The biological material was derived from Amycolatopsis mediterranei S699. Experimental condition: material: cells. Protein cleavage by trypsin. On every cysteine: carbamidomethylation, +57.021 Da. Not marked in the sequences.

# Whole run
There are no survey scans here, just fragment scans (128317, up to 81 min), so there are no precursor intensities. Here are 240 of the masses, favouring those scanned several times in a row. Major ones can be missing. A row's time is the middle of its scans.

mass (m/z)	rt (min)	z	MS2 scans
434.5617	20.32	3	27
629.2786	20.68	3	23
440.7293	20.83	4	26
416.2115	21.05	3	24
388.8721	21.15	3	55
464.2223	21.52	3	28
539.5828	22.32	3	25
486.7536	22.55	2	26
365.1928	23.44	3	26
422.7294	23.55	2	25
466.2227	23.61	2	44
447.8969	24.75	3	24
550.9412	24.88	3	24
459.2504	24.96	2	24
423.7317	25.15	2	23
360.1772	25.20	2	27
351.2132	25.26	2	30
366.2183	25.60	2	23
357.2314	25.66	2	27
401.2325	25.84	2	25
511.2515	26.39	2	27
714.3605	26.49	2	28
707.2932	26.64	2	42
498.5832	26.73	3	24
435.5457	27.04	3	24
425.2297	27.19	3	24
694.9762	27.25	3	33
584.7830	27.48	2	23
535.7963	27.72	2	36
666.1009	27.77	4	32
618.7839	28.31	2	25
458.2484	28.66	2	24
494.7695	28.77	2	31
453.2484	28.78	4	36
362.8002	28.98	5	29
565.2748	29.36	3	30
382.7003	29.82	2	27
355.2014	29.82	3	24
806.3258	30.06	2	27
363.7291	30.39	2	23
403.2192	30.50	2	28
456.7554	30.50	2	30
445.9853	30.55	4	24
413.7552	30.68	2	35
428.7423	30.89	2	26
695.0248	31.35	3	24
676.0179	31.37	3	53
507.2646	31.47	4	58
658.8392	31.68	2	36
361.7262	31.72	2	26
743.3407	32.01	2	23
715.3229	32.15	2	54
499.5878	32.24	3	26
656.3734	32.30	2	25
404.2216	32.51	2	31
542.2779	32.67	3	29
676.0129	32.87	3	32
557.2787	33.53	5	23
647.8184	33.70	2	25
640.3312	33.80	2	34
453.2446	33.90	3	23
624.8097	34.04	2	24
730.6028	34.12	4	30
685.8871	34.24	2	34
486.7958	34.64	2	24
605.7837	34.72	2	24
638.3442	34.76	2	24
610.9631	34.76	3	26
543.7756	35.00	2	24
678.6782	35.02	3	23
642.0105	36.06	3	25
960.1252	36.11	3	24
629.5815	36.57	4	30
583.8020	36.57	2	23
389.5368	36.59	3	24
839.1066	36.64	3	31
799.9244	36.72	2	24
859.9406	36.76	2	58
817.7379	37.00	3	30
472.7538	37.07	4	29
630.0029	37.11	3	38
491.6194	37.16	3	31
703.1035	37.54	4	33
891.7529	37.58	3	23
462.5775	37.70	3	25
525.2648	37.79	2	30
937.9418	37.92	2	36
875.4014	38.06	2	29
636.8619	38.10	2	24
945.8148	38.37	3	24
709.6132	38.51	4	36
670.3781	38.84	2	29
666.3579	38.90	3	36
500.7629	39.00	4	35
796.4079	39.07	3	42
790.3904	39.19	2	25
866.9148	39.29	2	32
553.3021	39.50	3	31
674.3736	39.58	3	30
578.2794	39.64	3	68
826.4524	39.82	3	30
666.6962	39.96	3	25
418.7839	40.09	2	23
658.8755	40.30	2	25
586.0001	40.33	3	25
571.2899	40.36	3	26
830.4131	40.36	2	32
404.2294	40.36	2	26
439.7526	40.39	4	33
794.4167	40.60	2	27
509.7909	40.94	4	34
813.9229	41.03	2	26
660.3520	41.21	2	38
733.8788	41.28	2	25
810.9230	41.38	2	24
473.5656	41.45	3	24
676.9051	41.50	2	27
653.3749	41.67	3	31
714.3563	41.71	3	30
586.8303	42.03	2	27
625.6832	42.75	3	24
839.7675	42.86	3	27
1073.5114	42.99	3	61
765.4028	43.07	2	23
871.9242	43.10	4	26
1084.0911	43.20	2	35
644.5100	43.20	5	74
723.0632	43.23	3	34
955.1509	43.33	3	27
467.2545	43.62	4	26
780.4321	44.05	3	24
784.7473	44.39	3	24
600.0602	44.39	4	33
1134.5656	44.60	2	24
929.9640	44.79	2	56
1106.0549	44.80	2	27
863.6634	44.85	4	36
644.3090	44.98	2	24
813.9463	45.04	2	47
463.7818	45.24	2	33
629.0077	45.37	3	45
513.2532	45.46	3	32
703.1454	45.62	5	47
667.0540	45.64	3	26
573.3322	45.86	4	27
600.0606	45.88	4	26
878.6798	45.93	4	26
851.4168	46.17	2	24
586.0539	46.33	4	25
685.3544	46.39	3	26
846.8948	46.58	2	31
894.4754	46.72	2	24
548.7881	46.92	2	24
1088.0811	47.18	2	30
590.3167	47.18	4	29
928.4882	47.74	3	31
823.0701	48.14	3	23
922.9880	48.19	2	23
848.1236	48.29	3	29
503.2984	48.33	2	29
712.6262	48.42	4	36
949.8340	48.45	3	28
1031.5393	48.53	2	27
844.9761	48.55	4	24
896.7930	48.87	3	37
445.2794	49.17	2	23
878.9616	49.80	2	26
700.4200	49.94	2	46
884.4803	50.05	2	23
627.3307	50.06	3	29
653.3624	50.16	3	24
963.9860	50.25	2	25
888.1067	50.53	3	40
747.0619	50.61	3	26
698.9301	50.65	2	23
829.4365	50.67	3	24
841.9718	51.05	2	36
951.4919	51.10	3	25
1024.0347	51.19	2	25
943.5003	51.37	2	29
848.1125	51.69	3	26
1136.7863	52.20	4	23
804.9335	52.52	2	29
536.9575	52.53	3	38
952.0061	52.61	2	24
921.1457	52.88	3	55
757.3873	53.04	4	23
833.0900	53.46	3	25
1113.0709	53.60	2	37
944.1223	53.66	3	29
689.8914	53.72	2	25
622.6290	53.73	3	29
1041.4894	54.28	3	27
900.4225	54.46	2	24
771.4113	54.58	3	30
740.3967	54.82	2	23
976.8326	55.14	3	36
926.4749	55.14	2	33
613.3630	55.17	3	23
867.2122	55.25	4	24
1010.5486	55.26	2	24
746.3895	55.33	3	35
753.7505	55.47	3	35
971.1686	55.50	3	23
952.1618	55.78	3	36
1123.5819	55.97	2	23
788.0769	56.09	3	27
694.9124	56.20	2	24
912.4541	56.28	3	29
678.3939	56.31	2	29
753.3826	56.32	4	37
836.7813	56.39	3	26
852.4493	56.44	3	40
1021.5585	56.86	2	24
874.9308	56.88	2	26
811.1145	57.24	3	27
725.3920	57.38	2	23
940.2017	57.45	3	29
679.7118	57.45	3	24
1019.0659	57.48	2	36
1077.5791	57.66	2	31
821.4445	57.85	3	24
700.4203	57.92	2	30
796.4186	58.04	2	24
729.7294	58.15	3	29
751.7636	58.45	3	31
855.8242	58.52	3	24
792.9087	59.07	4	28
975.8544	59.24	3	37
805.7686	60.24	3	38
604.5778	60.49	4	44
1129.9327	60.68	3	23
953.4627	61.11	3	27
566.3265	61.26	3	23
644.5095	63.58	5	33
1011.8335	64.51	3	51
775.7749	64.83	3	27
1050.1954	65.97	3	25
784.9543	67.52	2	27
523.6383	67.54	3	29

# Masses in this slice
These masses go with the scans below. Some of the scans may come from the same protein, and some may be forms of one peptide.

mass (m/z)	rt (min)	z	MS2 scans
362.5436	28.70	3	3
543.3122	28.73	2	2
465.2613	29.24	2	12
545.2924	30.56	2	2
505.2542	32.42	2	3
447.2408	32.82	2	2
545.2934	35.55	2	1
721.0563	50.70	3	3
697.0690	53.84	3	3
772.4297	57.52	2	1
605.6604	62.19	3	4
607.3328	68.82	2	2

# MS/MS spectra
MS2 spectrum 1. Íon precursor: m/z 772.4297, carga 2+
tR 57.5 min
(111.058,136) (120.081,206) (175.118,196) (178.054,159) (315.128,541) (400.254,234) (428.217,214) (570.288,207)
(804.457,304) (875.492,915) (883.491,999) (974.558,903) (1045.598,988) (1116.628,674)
Peaks accounted for: 175.118 (y1 +R), 804.457 (y8), 875.492 (y9 +A), 974.558 (y10 +V), 1045.598 (y11 +A), 1116.628 (y12 +A), 315.128 (b3 +ADQ), 428.217 (b4 +L), 570.288 (b6 +AA)
Proposed sequence: ADQLAAVASGLTSLAR (prob. 90%)
Source protein: Roadblock/LC7 family protein (RAM_43785, A0A9R0P6K9)

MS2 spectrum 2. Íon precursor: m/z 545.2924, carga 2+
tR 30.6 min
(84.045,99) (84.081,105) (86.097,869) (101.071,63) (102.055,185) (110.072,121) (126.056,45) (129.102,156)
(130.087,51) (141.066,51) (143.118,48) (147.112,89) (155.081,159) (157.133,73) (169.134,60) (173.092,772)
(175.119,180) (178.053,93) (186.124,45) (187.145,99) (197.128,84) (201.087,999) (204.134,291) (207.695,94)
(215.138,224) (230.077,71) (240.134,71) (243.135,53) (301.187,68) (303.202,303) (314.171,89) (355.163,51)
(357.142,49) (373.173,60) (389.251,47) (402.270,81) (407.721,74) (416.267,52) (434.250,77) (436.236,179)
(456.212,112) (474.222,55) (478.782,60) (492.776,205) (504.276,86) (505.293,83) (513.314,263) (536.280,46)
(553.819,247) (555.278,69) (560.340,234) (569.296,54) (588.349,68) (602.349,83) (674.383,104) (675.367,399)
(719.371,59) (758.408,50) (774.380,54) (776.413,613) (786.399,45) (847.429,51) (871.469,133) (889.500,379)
Peaks accounted for: 147.112 (y1 +K), 204.134 (y2 +G), 303.202 (y3 +V), 402.270 (y4 +V), 560.340 (y6 +GT), 675.367 (y7 +D), 776.413 (y8 +T), 889.500 (y9 +L), 201.087 (b2 +AE), 314.171 (b3 +L), 129.102 (y1-H2O), 130.087 (y1-NH3), 186.124 (y2-H2O), 758.408 (y8-H2O), 173.092 (a2), 187.145 (internal-LT-CO), 197.128 (internal-LT-H2O), 215.138 (internal-LT), 243.135 (internal-EL), 373.173 (internal-DGTV), 84.045 (imm. E-H2O), 84.081 (imm. K-NH3), 86.097 (imm. L/I), 102.055 (imm. E)
Proposed sequence: AELTDGTVVGK (prob. 99%)
Source protein: Ribosome maturation factor RimM (rimM, A0A9R0NTT2)

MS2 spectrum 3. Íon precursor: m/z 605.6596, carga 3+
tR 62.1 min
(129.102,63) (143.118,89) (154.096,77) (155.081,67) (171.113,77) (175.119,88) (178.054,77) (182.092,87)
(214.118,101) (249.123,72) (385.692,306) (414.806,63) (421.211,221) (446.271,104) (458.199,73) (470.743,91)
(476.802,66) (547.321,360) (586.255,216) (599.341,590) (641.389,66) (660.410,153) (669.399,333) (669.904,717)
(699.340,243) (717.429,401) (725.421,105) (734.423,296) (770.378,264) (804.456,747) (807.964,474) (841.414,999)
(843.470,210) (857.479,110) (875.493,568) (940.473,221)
Against scan 1, this peptide measures about 271.11 Da heavier. The peaks in common include that scan's y1, y8 and y9. Moved by the same mass: scan 1's b3 to 586.255 (b5 here), b4 to 699.340 (b6 here), b6 to 841.414 (b8 here).
Peaks accounted for: 175.119 (y1 +R), 446.271 (y4 +SLA), 547.321 (y5 +T), 717.429 (y7 +GL), 804.456 (y8 +S), 875.493 (y9 +A), 458.199 (b4), 586.255 (b5 +Q), 699.340 (b6 +L), 770.378 (b7 +A), 385.692 (b7^2), 841.414 (b8 +A), 421.211 (b8^2), 470.743 (b9^2 +V), 857.479 (y9-H2O), 143.118 (internal-AV-CO), 171.113 (internal-AV)
Proposed sequence: DRADQLAAVASGLTSLAR (prob. 99%)
Source protein: Roadblock/LC7 family protein (RAM_43785, A0A9R0P6K9)

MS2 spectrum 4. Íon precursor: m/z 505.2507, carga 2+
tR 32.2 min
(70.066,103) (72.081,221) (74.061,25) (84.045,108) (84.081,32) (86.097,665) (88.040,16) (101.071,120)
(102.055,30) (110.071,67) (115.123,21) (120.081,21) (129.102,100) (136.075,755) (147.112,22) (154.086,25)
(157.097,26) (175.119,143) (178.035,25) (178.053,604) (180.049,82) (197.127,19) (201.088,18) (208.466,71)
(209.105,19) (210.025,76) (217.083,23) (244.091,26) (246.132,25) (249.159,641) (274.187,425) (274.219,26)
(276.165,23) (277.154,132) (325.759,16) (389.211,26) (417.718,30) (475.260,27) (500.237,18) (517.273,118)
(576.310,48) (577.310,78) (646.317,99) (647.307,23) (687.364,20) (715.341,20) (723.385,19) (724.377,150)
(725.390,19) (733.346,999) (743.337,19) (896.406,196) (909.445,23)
Peaks accounted for: 175.119 (y1 +R), 274.187 (y2 +V), 389.211 (y3 +D), 517.273 (y4 +Q), 646.317 (y5 +E), 733.346 (y6 +S), 896.406 (y7 +Y), 277.154 (b2 +LY), 500.237 (y4-NH3), 715.341 (y6-H2O), 249.159 (a2), 217.083 (internal-SE), 244.091 (internal-QD), 72.081 (imm. V), 84.045 (imm. E-H2O), 86.097 (imm. L/I), 88.040 (imm. D), 101.071 (imm. Q), 102.055 (imm. E), 136.075 (imm. Y)
Proposed sequence: LYSEQDVR (prob. 99%)
Source protein: DUF2087 domain-containing protein (RAM_21280, A0A9R0NY11)

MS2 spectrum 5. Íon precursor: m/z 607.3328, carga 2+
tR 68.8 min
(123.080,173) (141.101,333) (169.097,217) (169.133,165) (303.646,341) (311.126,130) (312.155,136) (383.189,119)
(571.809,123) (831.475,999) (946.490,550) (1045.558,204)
Peaks accounted for: 946.490 (y8), 1045.558 (y9 +V), 571.809 (y10^2 +P), 169.097 (b2 +AP), 383.189 (b4 +VD), 141.101 (a2)
Proposed sequence: APVDPLDALFR (prob. 90%)
Source protein: DUF2087 domain-containing protein (RAM_21280, A0A9R0NY11)

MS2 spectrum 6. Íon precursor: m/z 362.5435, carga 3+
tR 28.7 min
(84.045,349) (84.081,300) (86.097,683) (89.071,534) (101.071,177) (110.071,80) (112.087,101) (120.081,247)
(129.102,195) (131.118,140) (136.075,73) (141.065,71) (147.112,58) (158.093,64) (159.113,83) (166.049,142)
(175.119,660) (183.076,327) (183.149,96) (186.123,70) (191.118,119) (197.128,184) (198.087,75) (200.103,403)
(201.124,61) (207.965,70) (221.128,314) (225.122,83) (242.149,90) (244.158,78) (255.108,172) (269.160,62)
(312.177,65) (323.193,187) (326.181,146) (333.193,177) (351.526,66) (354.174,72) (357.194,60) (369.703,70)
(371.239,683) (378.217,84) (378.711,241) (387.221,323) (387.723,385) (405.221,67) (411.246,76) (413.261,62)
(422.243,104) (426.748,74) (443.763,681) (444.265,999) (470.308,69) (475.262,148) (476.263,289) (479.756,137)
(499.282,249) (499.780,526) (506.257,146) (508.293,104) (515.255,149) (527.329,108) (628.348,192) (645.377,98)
Peaks accounted for: 175.119 (y1 +R), 645.377 (y6), 323.193 (y6^2), 387.221 (y7^2 +Q), 443.763 (y8^2 +L), 200.103 (b2 +AQ), 158.093 (y1-NH3), 413.261 (y3-NH3), 628.348 (y6-NH3), 378.217 (y7-H2O^2), 378.711 (y7-NH3^2), 499.282 (y9-NH3^2), 183.076 (b2-NH3), 84.045 (imm. Q-NH3), 86.097 (imm. L/I), 101.071 (imm. Q), 112.087 (imm. R-NH3)
Proposed sequence: AQLQGSAVRR (prob. 90%)
Source protein: Roadblock/LC7 family protein (RAM_43785, A0A9R0P6K9)

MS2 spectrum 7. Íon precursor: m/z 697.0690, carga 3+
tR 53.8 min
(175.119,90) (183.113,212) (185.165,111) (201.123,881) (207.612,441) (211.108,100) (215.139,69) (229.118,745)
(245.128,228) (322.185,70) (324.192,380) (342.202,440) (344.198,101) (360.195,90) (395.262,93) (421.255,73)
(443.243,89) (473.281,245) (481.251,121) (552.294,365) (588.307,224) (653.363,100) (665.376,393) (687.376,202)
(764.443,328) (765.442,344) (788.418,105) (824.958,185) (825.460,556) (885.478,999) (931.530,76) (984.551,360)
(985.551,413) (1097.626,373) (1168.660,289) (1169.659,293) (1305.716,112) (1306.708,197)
Peaks accounted for: 175.119 (y1 +R), 360.195 (y4 +AGG), 473.281 (y5 +I), 588.307 (y6 +D), 687.376 (y7 +V), 344.198 (y7^2), 788.418 (y8 +T), 885.478 (y9 +P), 443.243 (y9^2), 984.551 (y10 +V), 1097.626 (y11 +I), 1168.660 (y12 +A), 1305.716 (y13 +H), 653.363 (y13^2), 824.958 (y16^2 +PFV), 229.118 (b2 +EV), 342.202 (b3 +L), 211.108 (b2-H2O), 324.192 (b3-H2O), 201.123 (a2), 245.128 (internal-PF), 322.185 (internal-HAI), 421.255 (internal-VHAI), 481.251 (internal-PFVH), 552.294 (internal-PFVHA), 665.376 (internal-PFVHAI), 985.551 (y10+i), 1169.659 (y12+i)
Proposed sequence: EVLVPFVHAIVPTVDIAGGR (prob. 90%)
Source protein: Ribosome maturation factor RimM (rimM, A0A9R0NTT2)

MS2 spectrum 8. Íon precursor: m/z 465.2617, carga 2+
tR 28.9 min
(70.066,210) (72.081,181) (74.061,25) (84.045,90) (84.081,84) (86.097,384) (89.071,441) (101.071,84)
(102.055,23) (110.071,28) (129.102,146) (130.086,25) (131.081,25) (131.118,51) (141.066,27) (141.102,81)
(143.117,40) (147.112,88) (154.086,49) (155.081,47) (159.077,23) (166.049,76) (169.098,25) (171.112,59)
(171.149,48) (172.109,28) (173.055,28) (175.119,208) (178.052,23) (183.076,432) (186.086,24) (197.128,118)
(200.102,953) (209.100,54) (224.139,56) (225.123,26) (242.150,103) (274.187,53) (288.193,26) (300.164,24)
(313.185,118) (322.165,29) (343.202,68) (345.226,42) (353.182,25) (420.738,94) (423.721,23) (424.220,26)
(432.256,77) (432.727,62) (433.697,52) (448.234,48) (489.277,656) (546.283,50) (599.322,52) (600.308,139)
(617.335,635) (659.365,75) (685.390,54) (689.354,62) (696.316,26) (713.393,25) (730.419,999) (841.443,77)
Compared with scan 6, the neutral mass is about 156.10 Da lighter. Shared peaks include that scan's b2 and y1. Shifted by that mass: scan 6's y6 to 489.277 (y5 here).
Peaks accounted for: 175.119 (y1 +R), 274.187 (y2 +V), 345.226 (y3 +A), 432.256 (y4 +S), 489.277 (y5 +G), 617.335 (y6 +Q), 730.419 (y7 +L), 200.102 (b2 +AQ), 313.185 (b3 +L), 599.322 (y6-H2O), 600.308 (y6-NH3), 300.164 (y6-H2O^2), 713.393 (y7-NH3), 841.443 (y8-NH3), 420.738 (y8-H2O^2), 183.076 (b2-NH3), 424.220 (b4-NH3), 172.109 (a2), 131.081 (internal-SA-CO), 141.066 (internal-SA-H2O), 143.117 (internal-AV-CO), 159.077 (internal-SA), 171.112 (internal-AV), 186.086 (internal-QG), 242.150 (internal-QL), 72.081 (imm. V), 84.045 (imm. Q-NH3), 86.097 (imm. L/I), 101.071 (imm. Q)
Proposed sequence: AQLQGSAVR (prob. 99%)
Source protein: Roadblock/LC7 family protein (RAM_43785, A0A9R0P6K9)

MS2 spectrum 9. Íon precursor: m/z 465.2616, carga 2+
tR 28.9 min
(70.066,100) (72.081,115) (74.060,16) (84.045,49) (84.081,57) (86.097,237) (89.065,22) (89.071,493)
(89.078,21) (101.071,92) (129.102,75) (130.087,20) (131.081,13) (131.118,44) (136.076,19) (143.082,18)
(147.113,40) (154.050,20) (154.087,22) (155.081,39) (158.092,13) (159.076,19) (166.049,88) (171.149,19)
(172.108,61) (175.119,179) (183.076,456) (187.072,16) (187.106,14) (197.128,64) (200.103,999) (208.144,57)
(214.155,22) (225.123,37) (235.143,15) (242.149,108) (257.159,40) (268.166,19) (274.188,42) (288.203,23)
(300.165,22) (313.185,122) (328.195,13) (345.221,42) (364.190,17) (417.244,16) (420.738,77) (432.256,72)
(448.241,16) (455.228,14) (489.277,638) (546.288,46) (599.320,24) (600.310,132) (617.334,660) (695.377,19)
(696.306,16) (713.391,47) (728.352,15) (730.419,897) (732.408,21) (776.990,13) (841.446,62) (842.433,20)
The same precursor as scan 8 and at about the same time. The peaks in common include scan 8's b3, y1, y2, y3, y4, y5, y6 and y7.
Peaks accounted for: 175.119 (y1 +R), 274.188 (y2 +V), 345.221 (y3 +A), 432.256 (y4 +S), 489.277 (y5 +G), 617.334 (y6 +Q), 730.419 (y7 +L), 200.103 (b2 +AQ), 313.185 (b3 +L), 158.092 (y1-NH3), 257.159 (y2-NH3), 328.195 (y3-NH3), 599.320 (y6-H2O), 600.310 (y6-NH3), 300.165 (y6-H2O^2), 713.391 (y7-NH3), 841.446 (y8-NH3), 420.738 (y8-H2O^2), 183.076 (b2-NH3), 172.108 (a2), 131.081 (internal-SA-CO), 159.076 (internal-SA), 214.155 (internal-QL-CO), 242.149 (internal-QL), 72.081 (imm. V), 84.045 (imm. Q-NH3), 86.097 (imm. L/I), 101.071 (imm. Q)
Proposed sequence: AQLQGSAVR (prob. 99%)
Source protein: Roadblock/LC7 family protein (RAM_43785, A0A9R0P6K9)

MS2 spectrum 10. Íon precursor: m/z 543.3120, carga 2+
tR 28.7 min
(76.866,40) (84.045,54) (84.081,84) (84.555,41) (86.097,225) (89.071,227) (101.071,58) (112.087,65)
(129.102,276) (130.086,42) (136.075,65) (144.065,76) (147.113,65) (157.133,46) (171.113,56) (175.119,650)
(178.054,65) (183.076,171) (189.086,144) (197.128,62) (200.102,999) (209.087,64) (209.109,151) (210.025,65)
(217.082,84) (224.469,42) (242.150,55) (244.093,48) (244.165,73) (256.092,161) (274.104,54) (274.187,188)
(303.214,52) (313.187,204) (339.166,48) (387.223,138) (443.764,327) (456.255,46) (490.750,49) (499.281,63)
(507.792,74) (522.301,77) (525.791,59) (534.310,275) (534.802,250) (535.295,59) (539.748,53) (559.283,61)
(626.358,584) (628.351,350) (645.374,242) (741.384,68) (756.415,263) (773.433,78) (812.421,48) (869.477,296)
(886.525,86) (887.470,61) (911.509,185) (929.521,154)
The same neutral mass as scan 6, in a different charge state and at about the same time. Recurring here: that scan's b2, y1, y6, y7^2 and y8^2.
Peaks accounted for: 175.119 (y1 +R), 645.374 (y6), 773.433 (y7 +Q), 387.223 (y7^2), 886.525 (y8 +L), 443.764 (y8^2), 507.792 (y9^2 +Q), 200.102 (b2 +AQ), 313.187 (b3 +L), 911.509 (b9), 456.255 (b9^2), 628.351 (y6-NH3), 756.415 (y7-NH3), 499.281 (y9-NH3^2), 183.076 (b2-NH3), 534.310 (precursor-H2O^2), 534.802 (precursor-NH3^2), 171.113 (internal-AV), 242.150 (internal-QL), 84.045 (imm. Q-NH3), 86.097 (imm. L/I), 101.071 (imm. Q), 112.087 (imm. R-NH3)
Proposed sequence: AQLQGSAVRR (prob. 95%)
Source protein: Roadblock/LC7 family protein (RAM_43785, A0A9R0P6K9)

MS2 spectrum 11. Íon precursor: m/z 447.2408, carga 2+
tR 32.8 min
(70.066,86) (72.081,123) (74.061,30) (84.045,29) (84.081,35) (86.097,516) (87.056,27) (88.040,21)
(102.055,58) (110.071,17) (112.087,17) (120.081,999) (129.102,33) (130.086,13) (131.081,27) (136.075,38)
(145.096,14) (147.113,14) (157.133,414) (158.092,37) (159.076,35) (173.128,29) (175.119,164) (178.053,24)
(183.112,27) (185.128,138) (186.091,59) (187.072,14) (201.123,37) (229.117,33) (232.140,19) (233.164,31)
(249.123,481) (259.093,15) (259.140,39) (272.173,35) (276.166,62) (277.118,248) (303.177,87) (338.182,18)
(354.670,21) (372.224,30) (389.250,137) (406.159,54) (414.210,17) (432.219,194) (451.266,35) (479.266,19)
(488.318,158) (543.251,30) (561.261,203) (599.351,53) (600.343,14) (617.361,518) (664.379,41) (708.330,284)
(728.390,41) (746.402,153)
Peaks accounted for: 175.119 (y1 +R), 276.166 (y2 +T), 389.250 (y3 +L), 488.318 (y4 +V), 617.361 (y5 +E), 746.402 (y6 +E), 277.118 (b2 +FE), 406.159 (b3 +E), 158.092 (y1-NH3), 259.140 (y2-NH3), 372.224 (y3-NH3), 599.351 (y5-H2O), 728.390 (y6-H2O), 249.123 (a2), 201.123 (internal-EV-CO), 229.117 (internal-EV), 259.093 (internal-EE), 72.081 (imm. V), 74.061 (imm. T), 84.045 (imm. E-H2O), 86.097 (imm. L/I), 102.055 (imm. E), 112.087 (imm. R-NH3), 120.081 (imm. F)
Proposed sequence: FEEVLTR (prob. 99%)
Source protein: Ribosome maturation factor RimM (rimM, A0A9R0NTT2)
Probable second peptide in the scan: ALFEEAGR, 2+, precursor 446.73. Ions: 185.128 (b2), 232.140 (y2), 303.177 (y3), 432.219 (y4), 561.261 (y5), 708.330 (y6)

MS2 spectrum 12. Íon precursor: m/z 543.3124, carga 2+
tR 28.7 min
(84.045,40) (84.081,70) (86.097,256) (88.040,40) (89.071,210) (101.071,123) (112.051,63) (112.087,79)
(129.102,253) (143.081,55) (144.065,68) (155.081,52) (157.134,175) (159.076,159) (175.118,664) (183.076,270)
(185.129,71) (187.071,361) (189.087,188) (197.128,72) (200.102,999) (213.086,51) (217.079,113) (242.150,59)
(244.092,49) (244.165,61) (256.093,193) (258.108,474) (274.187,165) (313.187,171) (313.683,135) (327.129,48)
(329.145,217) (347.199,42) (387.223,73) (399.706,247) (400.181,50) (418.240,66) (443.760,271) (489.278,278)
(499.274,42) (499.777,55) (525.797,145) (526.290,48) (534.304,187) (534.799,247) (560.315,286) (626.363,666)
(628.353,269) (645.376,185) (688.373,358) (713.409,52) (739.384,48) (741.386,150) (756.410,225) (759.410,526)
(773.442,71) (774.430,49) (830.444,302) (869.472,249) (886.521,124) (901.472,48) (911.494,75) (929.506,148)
The same precursor as scan 10 and at about the same time. Recurring here: that scan's b3, b9, y1, y6, y7, y7^2, y8 and y8^2.
Peaks accounted for: 175.118 (y1 +R), 645.376 (y6), 773.442 (y7 +Q), 387.223 (y7^2), 886.521 (y8 +L), 443.760 (y8^2), 200.102 (b2 +AQ), 313.187 (b3 +L), 911.494 (b9), 628.353 (y6-NH3), 756.410 (y7-NH3), 499.274 (y9-NH3^2), 183.076 (b2-NH3), 534.304 (precursor-H2O^2), 534.799 (precursor-NH3^2), 84.045 (imm. Q-NH3), 86.097 (imm. L/I), 101.071 (imm. Q), 112.087 (imm. R-NH3)
Proposed sequence: AQLQGSAVRR (prob. 90%)
Source protein: Roadblock/LC7 family protein (RAM_43785, A0A9R0P6K9)

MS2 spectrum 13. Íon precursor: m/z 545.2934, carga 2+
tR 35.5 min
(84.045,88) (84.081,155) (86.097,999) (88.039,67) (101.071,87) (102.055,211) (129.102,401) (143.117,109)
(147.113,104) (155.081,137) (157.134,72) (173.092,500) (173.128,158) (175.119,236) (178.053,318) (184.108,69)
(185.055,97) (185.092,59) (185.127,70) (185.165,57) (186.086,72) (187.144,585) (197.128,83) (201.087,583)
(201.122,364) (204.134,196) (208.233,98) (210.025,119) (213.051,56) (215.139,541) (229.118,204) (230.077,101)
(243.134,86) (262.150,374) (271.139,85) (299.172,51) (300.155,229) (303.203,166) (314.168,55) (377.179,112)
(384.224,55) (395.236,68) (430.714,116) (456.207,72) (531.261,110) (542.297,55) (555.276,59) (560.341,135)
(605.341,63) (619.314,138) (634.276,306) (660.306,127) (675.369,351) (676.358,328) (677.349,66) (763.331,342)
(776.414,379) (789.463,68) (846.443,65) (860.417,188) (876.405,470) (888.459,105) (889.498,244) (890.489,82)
Same precursor as scan 2, but 5 min later. The peaks in common include that scan's b3, y1, y2, y3, y6, y7, y8 and y9.
Peaks accounted for: 147.113 (y1 +K), 204.134 (y2 +G), 303.203 (y3 +V), 560.341 (y6 +GTV), 675.369 (y7 +D), 776.414 (y8 +T), 889.498 (y9 +L), 201.087 (b2 +AE), 314.168 (b3 +L), 129.102 (y1-H2O), 173.092 (a2), 84.045 (imm. E-H2O), 84.081 (imm. K-NH3), 86.097 (imm. L/I), 88.039 (imm. D), 102.055 (imm. E)
Proposed sequence: AELTDGTVVGK (prob. 99%)
Source protein: Ribosome maturation factor RimM (rimM, A0A9R0NTT2)

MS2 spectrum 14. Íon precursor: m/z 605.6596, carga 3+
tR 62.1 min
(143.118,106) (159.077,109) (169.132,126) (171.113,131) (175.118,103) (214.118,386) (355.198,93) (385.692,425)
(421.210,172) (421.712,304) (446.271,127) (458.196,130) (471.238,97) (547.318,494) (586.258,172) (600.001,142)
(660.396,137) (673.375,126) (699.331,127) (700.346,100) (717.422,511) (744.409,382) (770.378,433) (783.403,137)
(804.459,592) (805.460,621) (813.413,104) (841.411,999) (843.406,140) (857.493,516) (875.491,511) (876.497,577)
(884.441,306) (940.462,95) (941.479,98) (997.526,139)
Same precursor as scan 3 and at about the same time. The peaks in common include that scan's b8, b8^2, y1, y4, y5, y7, y8 and y9.
Peaks accounted for: 175.118 (y1 +R), 446.271 (y4 +SLA), 547.318 (y5 +T), 660.396 (y6 +L), 717.422 (y7 +G), 804.459 (y8 +S), 875.491 (y9 +A), 458.196 (b4), 586.258 (b5 +Q), 770.378 (b7 +LA), 385.692 (b7^2), 841.411 (b8 +A), 421.210 (b8^2), 813.413 (a8), 143.118 (internal-AV-CO), 159.077 (internal-AS), 171.113 (internal-AV)
Proposed sequence: DRADQLAAVASGLTSLAR (prob. 99%)
Source protein: Roadblock/LC7 family protein (RAM_43785, A0A9R0P6K9)

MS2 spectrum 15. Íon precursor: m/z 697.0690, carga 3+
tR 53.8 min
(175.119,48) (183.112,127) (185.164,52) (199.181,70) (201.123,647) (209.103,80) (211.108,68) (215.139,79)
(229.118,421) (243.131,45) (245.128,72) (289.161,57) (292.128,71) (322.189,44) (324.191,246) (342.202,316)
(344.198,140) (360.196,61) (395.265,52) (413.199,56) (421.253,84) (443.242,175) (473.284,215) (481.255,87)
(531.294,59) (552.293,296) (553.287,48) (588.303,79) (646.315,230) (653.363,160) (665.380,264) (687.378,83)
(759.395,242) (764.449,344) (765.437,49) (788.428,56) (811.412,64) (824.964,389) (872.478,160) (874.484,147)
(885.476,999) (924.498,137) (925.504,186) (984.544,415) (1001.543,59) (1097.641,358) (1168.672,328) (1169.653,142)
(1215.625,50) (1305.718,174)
The same precursor as scan 7 and at about the same time. Shared peaks include scan 7's y9, y9^2, y10, y11, y12, y13, y13^2 and y16^2.
Peaks accounted for: 175.119 (y1 +R), 289.161 (y3 +GG), 360.196 (y4 +A), 473.284 (y5 +I), 588.303 (y6 +D), 687.378 (y7 +V), 344.198 (y7^2), 788.428 (y8 +T), 885.476 (y9 +P), 443.242 (y9^2), 984.544 (y10 +V), 1097.641 (y11 +I), 1168.672 (y12 +A), 1305.718 (y13 +H), 653.363 (y13^2), 824.964 (y16^2 +PFV), 874.484 (y17^2 +V), 229.118 (b2 +EV), 342.202 (b3 +L), 211.108 (b2-H2O), 324.191 (b3-H2O), 201.123 (a2), 209.103 (internal-HA), 245.128 (internal-PF), 322.189 (internal-HAI), 413.199 (internal-PTVD), 421.253 (internal-VHAI), 481.255 (internal-PFVH), 552.293 (internal-PFVHA), 665.380 (internal-PFVHAI)
Proposed sequence: EVLVPFVHAIVPTVDIAGGR (prob. 90%)
Source protein: Ribosome maturation factor RimM (rimM, A0A9R0NTT2)
Probable second peptide in the scan: KDIDPELLYQLIDVQER, 3+, precursor 696.37. Ions: 646.315 (y5), 759.395 (y6), 811.412 (b7), 872.478 (y7), 924.498 (b8), 1215.625 (b10)

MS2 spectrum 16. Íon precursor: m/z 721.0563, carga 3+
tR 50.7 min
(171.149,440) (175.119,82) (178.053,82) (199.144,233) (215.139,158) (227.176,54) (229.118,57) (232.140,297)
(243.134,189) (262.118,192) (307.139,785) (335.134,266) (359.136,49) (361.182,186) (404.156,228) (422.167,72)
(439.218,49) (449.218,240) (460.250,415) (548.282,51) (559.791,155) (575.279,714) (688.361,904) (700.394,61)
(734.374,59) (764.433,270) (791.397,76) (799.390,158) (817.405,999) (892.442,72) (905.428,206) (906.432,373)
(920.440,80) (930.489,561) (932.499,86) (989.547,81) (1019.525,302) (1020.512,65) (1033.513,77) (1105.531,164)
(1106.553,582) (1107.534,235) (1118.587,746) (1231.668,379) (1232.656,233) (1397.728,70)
Peaks accounted for: 175.119 (y1 +R), 232.140 (y2 +G), 361.182 (y3 +E), 460.250 (y4 +V), 575.279 (y5 +D), 688.361 (y6 +L), 817.405 (y7 +E), 930.489 (y8 +L), 1397.728 (y13), 199.144 (b2 +VV), 764.433 (b7), 989.547 (b10 +PAG), 1118.587 (b11 +E), 559.791 (b11^2), 1231.668 (b12 +L), 799.390 (y7-H2O), 734.374 (y14-NH3^2), 171.149 (a2), 215.139 (internal-EI-CO), 227.176 (internal-LL), 229.118 (internal-VE), 243.134 (internal-EI)
Proposed sequence: VVEIVHSPAGELLELDVEGR (prob. 99%)
Source protein: Ribosome maturation factor RimM (rimM, A0A9R0NTT2)

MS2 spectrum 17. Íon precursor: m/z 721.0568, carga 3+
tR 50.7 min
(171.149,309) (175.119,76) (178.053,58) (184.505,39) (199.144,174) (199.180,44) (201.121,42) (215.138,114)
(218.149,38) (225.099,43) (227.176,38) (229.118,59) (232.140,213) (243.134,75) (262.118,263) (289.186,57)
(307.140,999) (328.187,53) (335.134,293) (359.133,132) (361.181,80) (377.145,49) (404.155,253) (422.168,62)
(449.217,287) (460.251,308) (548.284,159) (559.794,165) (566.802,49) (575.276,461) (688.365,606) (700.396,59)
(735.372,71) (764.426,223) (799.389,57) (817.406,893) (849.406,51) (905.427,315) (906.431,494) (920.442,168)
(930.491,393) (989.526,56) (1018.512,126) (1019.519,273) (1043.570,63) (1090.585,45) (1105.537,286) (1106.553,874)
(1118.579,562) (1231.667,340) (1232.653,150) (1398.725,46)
The same precursor as scan 16 and at about the same time. Recurring here: that scan's y1, y2, y3, y4, y5, y6, y7 and y8.
Peaks accounted for: 175.119 (y1 +R), 232.140 (y2 +G), 361.181 (y3 +E), 460.251 (y4 +V), 575.276 (y5 +D), 688.365 (y6 +L), 817.406 (y7 +E), 930.491 (y8 +L), 1043.570 (y9 +L), 199.144 (b2 +VV), 328.187 (b3 +E), 764.426 (b7), 989.526 (b10 +PAG), 1118.579 (b11 +E), 559.794 (b11^2), 1231.667 (b12 +L), 799.389 (y7-H2O), 171.149 (a2), 1090.585 (a11), 199.180 (internal-LL-CO), 201.121 (internal-VE-CO), 215.138 (internal-EI-CO), 225.099 (internal-HS), 227.176 (internal-LL), 229.118 (internal-VE), 243.134 (internal-EI)
Proposed sequence: VVEIVHSPAGELLELDVEGR (prob. 99%)
Source protein: Ribosome maturation factor RimM (rimM, A0A9R0NTT2)

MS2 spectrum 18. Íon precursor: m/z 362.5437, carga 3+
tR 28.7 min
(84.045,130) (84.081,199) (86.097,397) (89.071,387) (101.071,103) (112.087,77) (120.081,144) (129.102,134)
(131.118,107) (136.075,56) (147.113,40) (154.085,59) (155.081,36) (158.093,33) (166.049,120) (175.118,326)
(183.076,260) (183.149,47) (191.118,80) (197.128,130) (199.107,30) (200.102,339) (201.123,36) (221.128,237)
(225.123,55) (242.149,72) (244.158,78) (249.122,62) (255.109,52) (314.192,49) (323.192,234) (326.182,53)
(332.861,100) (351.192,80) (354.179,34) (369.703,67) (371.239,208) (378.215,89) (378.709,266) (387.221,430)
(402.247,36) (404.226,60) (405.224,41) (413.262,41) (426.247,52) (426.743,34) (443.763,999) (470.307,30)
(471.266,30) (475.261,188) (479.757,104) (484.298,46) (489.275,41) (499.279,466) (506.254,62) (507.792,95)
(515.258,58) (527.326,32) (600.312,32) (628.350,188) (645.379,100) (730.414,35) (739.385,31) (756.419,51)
The same neutral mass as scan 10, at another charge and at about the same time. The peaks in common include that scan's b2, y1, y6, y7^2, y8^2 and y9^2.
Peaks accounted for: 175.118 (y1 +R), 645.379 (y6), 323.192 (y6^2), 387.221 (y7^2 +Q), 443.763 (y8^2 +L), 507.792 (y9^2 +Q), 200.102 (b2 +AQ), 158.093 (y1-NH3), 314.192 (y2-NH3), 413.262 (y3-NH3), 484.298 (y4-NH3), 628.350 (y6-NH3), 378.215 (y7-H2O^2), 378.709 (y7-NH3^2), 499.279 (y9-NH3^2), 183.076 (b2-NH3), 242.149 (internal-QL), 84.045 (imm. Q-NH3), 86.097 (imm. L/I), 101.071 (imm. Q), 112.087 (imm. R-NH3)
Proposed sequence: AQLQGSAVRR (prob. 99%)
Source protein: Roadblock/LC7 family protein (RAM_43785, A0A9R0P6K9)

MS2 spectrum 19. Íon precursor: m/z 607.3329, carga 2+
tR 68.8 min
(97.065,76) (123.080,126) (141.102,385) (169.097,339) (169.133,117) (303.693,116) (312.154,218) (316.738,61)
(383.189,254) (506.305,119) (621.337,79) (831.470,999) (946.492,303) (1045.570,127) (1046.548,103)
Same precursor as scan 5 and at about the same time. The peaks in common include scan 5's b2, b4, y8 and y9.
Peaks accounted for: 506.305 (y4), 621.337 (y5 +D), 831.470 (y7 +PL), 946.492 (y8 +D), 1045.570 (y9 +V), 169.097 (b2 +AP), 383.189 (b4 +VD), 141.102 (a2), 312.154 (internal-PVD)
Proposed sequence: APVDPLDALFR (prob. 99%)
Source protein: DUF2087 domain-containing protein (RAM_21280, A0A9R0NY11)

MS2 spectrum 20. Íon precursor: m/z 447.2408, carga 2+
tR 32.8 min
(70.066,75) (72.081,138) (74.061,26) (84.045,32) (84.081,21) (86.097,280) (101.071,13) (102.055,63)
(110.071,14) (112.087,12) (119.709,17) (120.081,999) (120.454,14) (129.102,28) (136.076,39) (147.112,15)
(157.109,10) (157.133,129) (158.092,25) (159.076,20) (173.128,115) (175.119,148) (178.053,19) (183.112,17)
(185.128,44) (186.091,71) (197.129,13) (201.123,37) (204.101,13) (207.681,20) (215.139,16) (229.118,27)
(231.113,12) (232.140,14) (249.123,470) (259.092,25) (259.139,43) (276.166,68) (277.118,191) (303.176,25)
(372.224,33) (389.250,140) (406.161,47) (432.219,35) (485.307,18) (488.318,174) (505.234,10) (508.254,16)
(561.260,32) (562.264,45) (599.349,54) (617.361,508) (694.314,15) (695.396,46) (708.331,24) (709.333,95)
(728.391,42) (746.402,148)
Same precursor as scan 11 and at about the same time. Shared peaks include scan 11's b2, b3, y1, y2, y3, y4, y5 and y6.
Peaks accounted for: 175.119 (y1 +R), 276.166 (y2 +T), 389.250 (y3 +L), 488.318 (y4 +V), 617.361 (y5 +E), 746.402 (y6 +E), 277.118 (b2 +FE), 406.161 (b3 +E), 505.234 (b4 +V), 157.109 (y1-H2O), 158.092 (y1-NH3), 259.139 (y2-NH3), 372.224 (y3-NH3), 599.349 (y5-H2O), 728.391 (y6-H2O), 249.123 (a2), 197.129 (internal-LT-H2O), 201.123 (internal-EV-CO), 215.139 (internal-LT), 229.118 (internal-EV), 259.092 (internal-EE), 72.081 (imm. V), 74.061 (imm. T), 84.045 (imm. E-H2O), 86.097 (imm. L/I), 102.055 (imm. E), 112.087 (imm. R-NH3), 120.081 (imm. F)
Proposed sequence: FEEVLTR (prob. 99%)
Source protein: Ribosome maturation factor RimM (rimM, A0A9R0NTT2)
Probable second peptide in the scan: ALFEEAGR, 2+, precursor 446.73. Ions: 185.128 (b2), 232.140 (y2), 303.176 (y3), 432.219 (y4), 561.260 (y5), 708.331 (y6)

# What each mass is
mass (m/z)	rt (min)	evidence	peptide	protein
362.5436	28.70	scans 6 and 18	AQLQGSAVRR	Roadblock/LC7 family protein (A0A9R0P6K9)
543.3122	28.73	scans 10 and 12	AQLQGSAVRR	Roadblock/LC7 family protein (A0A9R0P6K9)
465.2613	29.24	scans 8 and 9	AQLQGSAVR	Roadblock/LC7 family protein (A0A9R0P6K9)
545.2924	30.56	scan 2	AELTDGTVVGK	rimM
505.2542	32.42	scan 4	LYSEQDVR	DUF2087 domain-containing protein (A0A9R0NY11)
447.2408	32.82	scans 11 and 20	FEEVLTR	rimM
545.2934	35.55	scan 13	AELTDGTVVGK	rimM
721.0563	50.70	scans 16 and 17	VVEIVHSPAGELLELDVEGR	rimM
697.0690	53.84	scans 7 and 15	EVLVPFVHAIVPTVDIAGGR	rimM
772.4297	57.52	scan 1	ADQLAAVASGLTSLAR	Roadblock/LC7 family protein (A0A9R0P6K9)
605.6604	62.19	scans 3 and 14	DRADQLAAVASGLTSLAR	Roadblock/LC7 family protein (A0A9R0P6K9)
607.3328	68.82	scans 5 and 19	APVDPLDALFR	DUF2087 domain-containing protein (A0A9R0NY11)

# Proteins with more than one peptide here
- Scans 1, 3, 6, 8, 9, 10, 12, 14 and 18: 4 peptides of Roadblock/LC7 family protein (RAM_43785, A0A9R0P6K9). These scans cover residues 59-76 and 144-153 of its 153 residues.
- Scans 2, 7, 11, 13, 15, 16, 17 and 20: 4 peptides of Ribosome maturation factor RimM (rimM, A0A9R0NTT2). These scans cover residues 65-71 and 108-158 of its 170 residues.
- Scans 4, 5 and 19: 2 peptides of DUF2087 domain-containing protein (RAM_21280, A0A9R0NY11). These scans cover residues 110-120 and 150-157 of its 199 residues.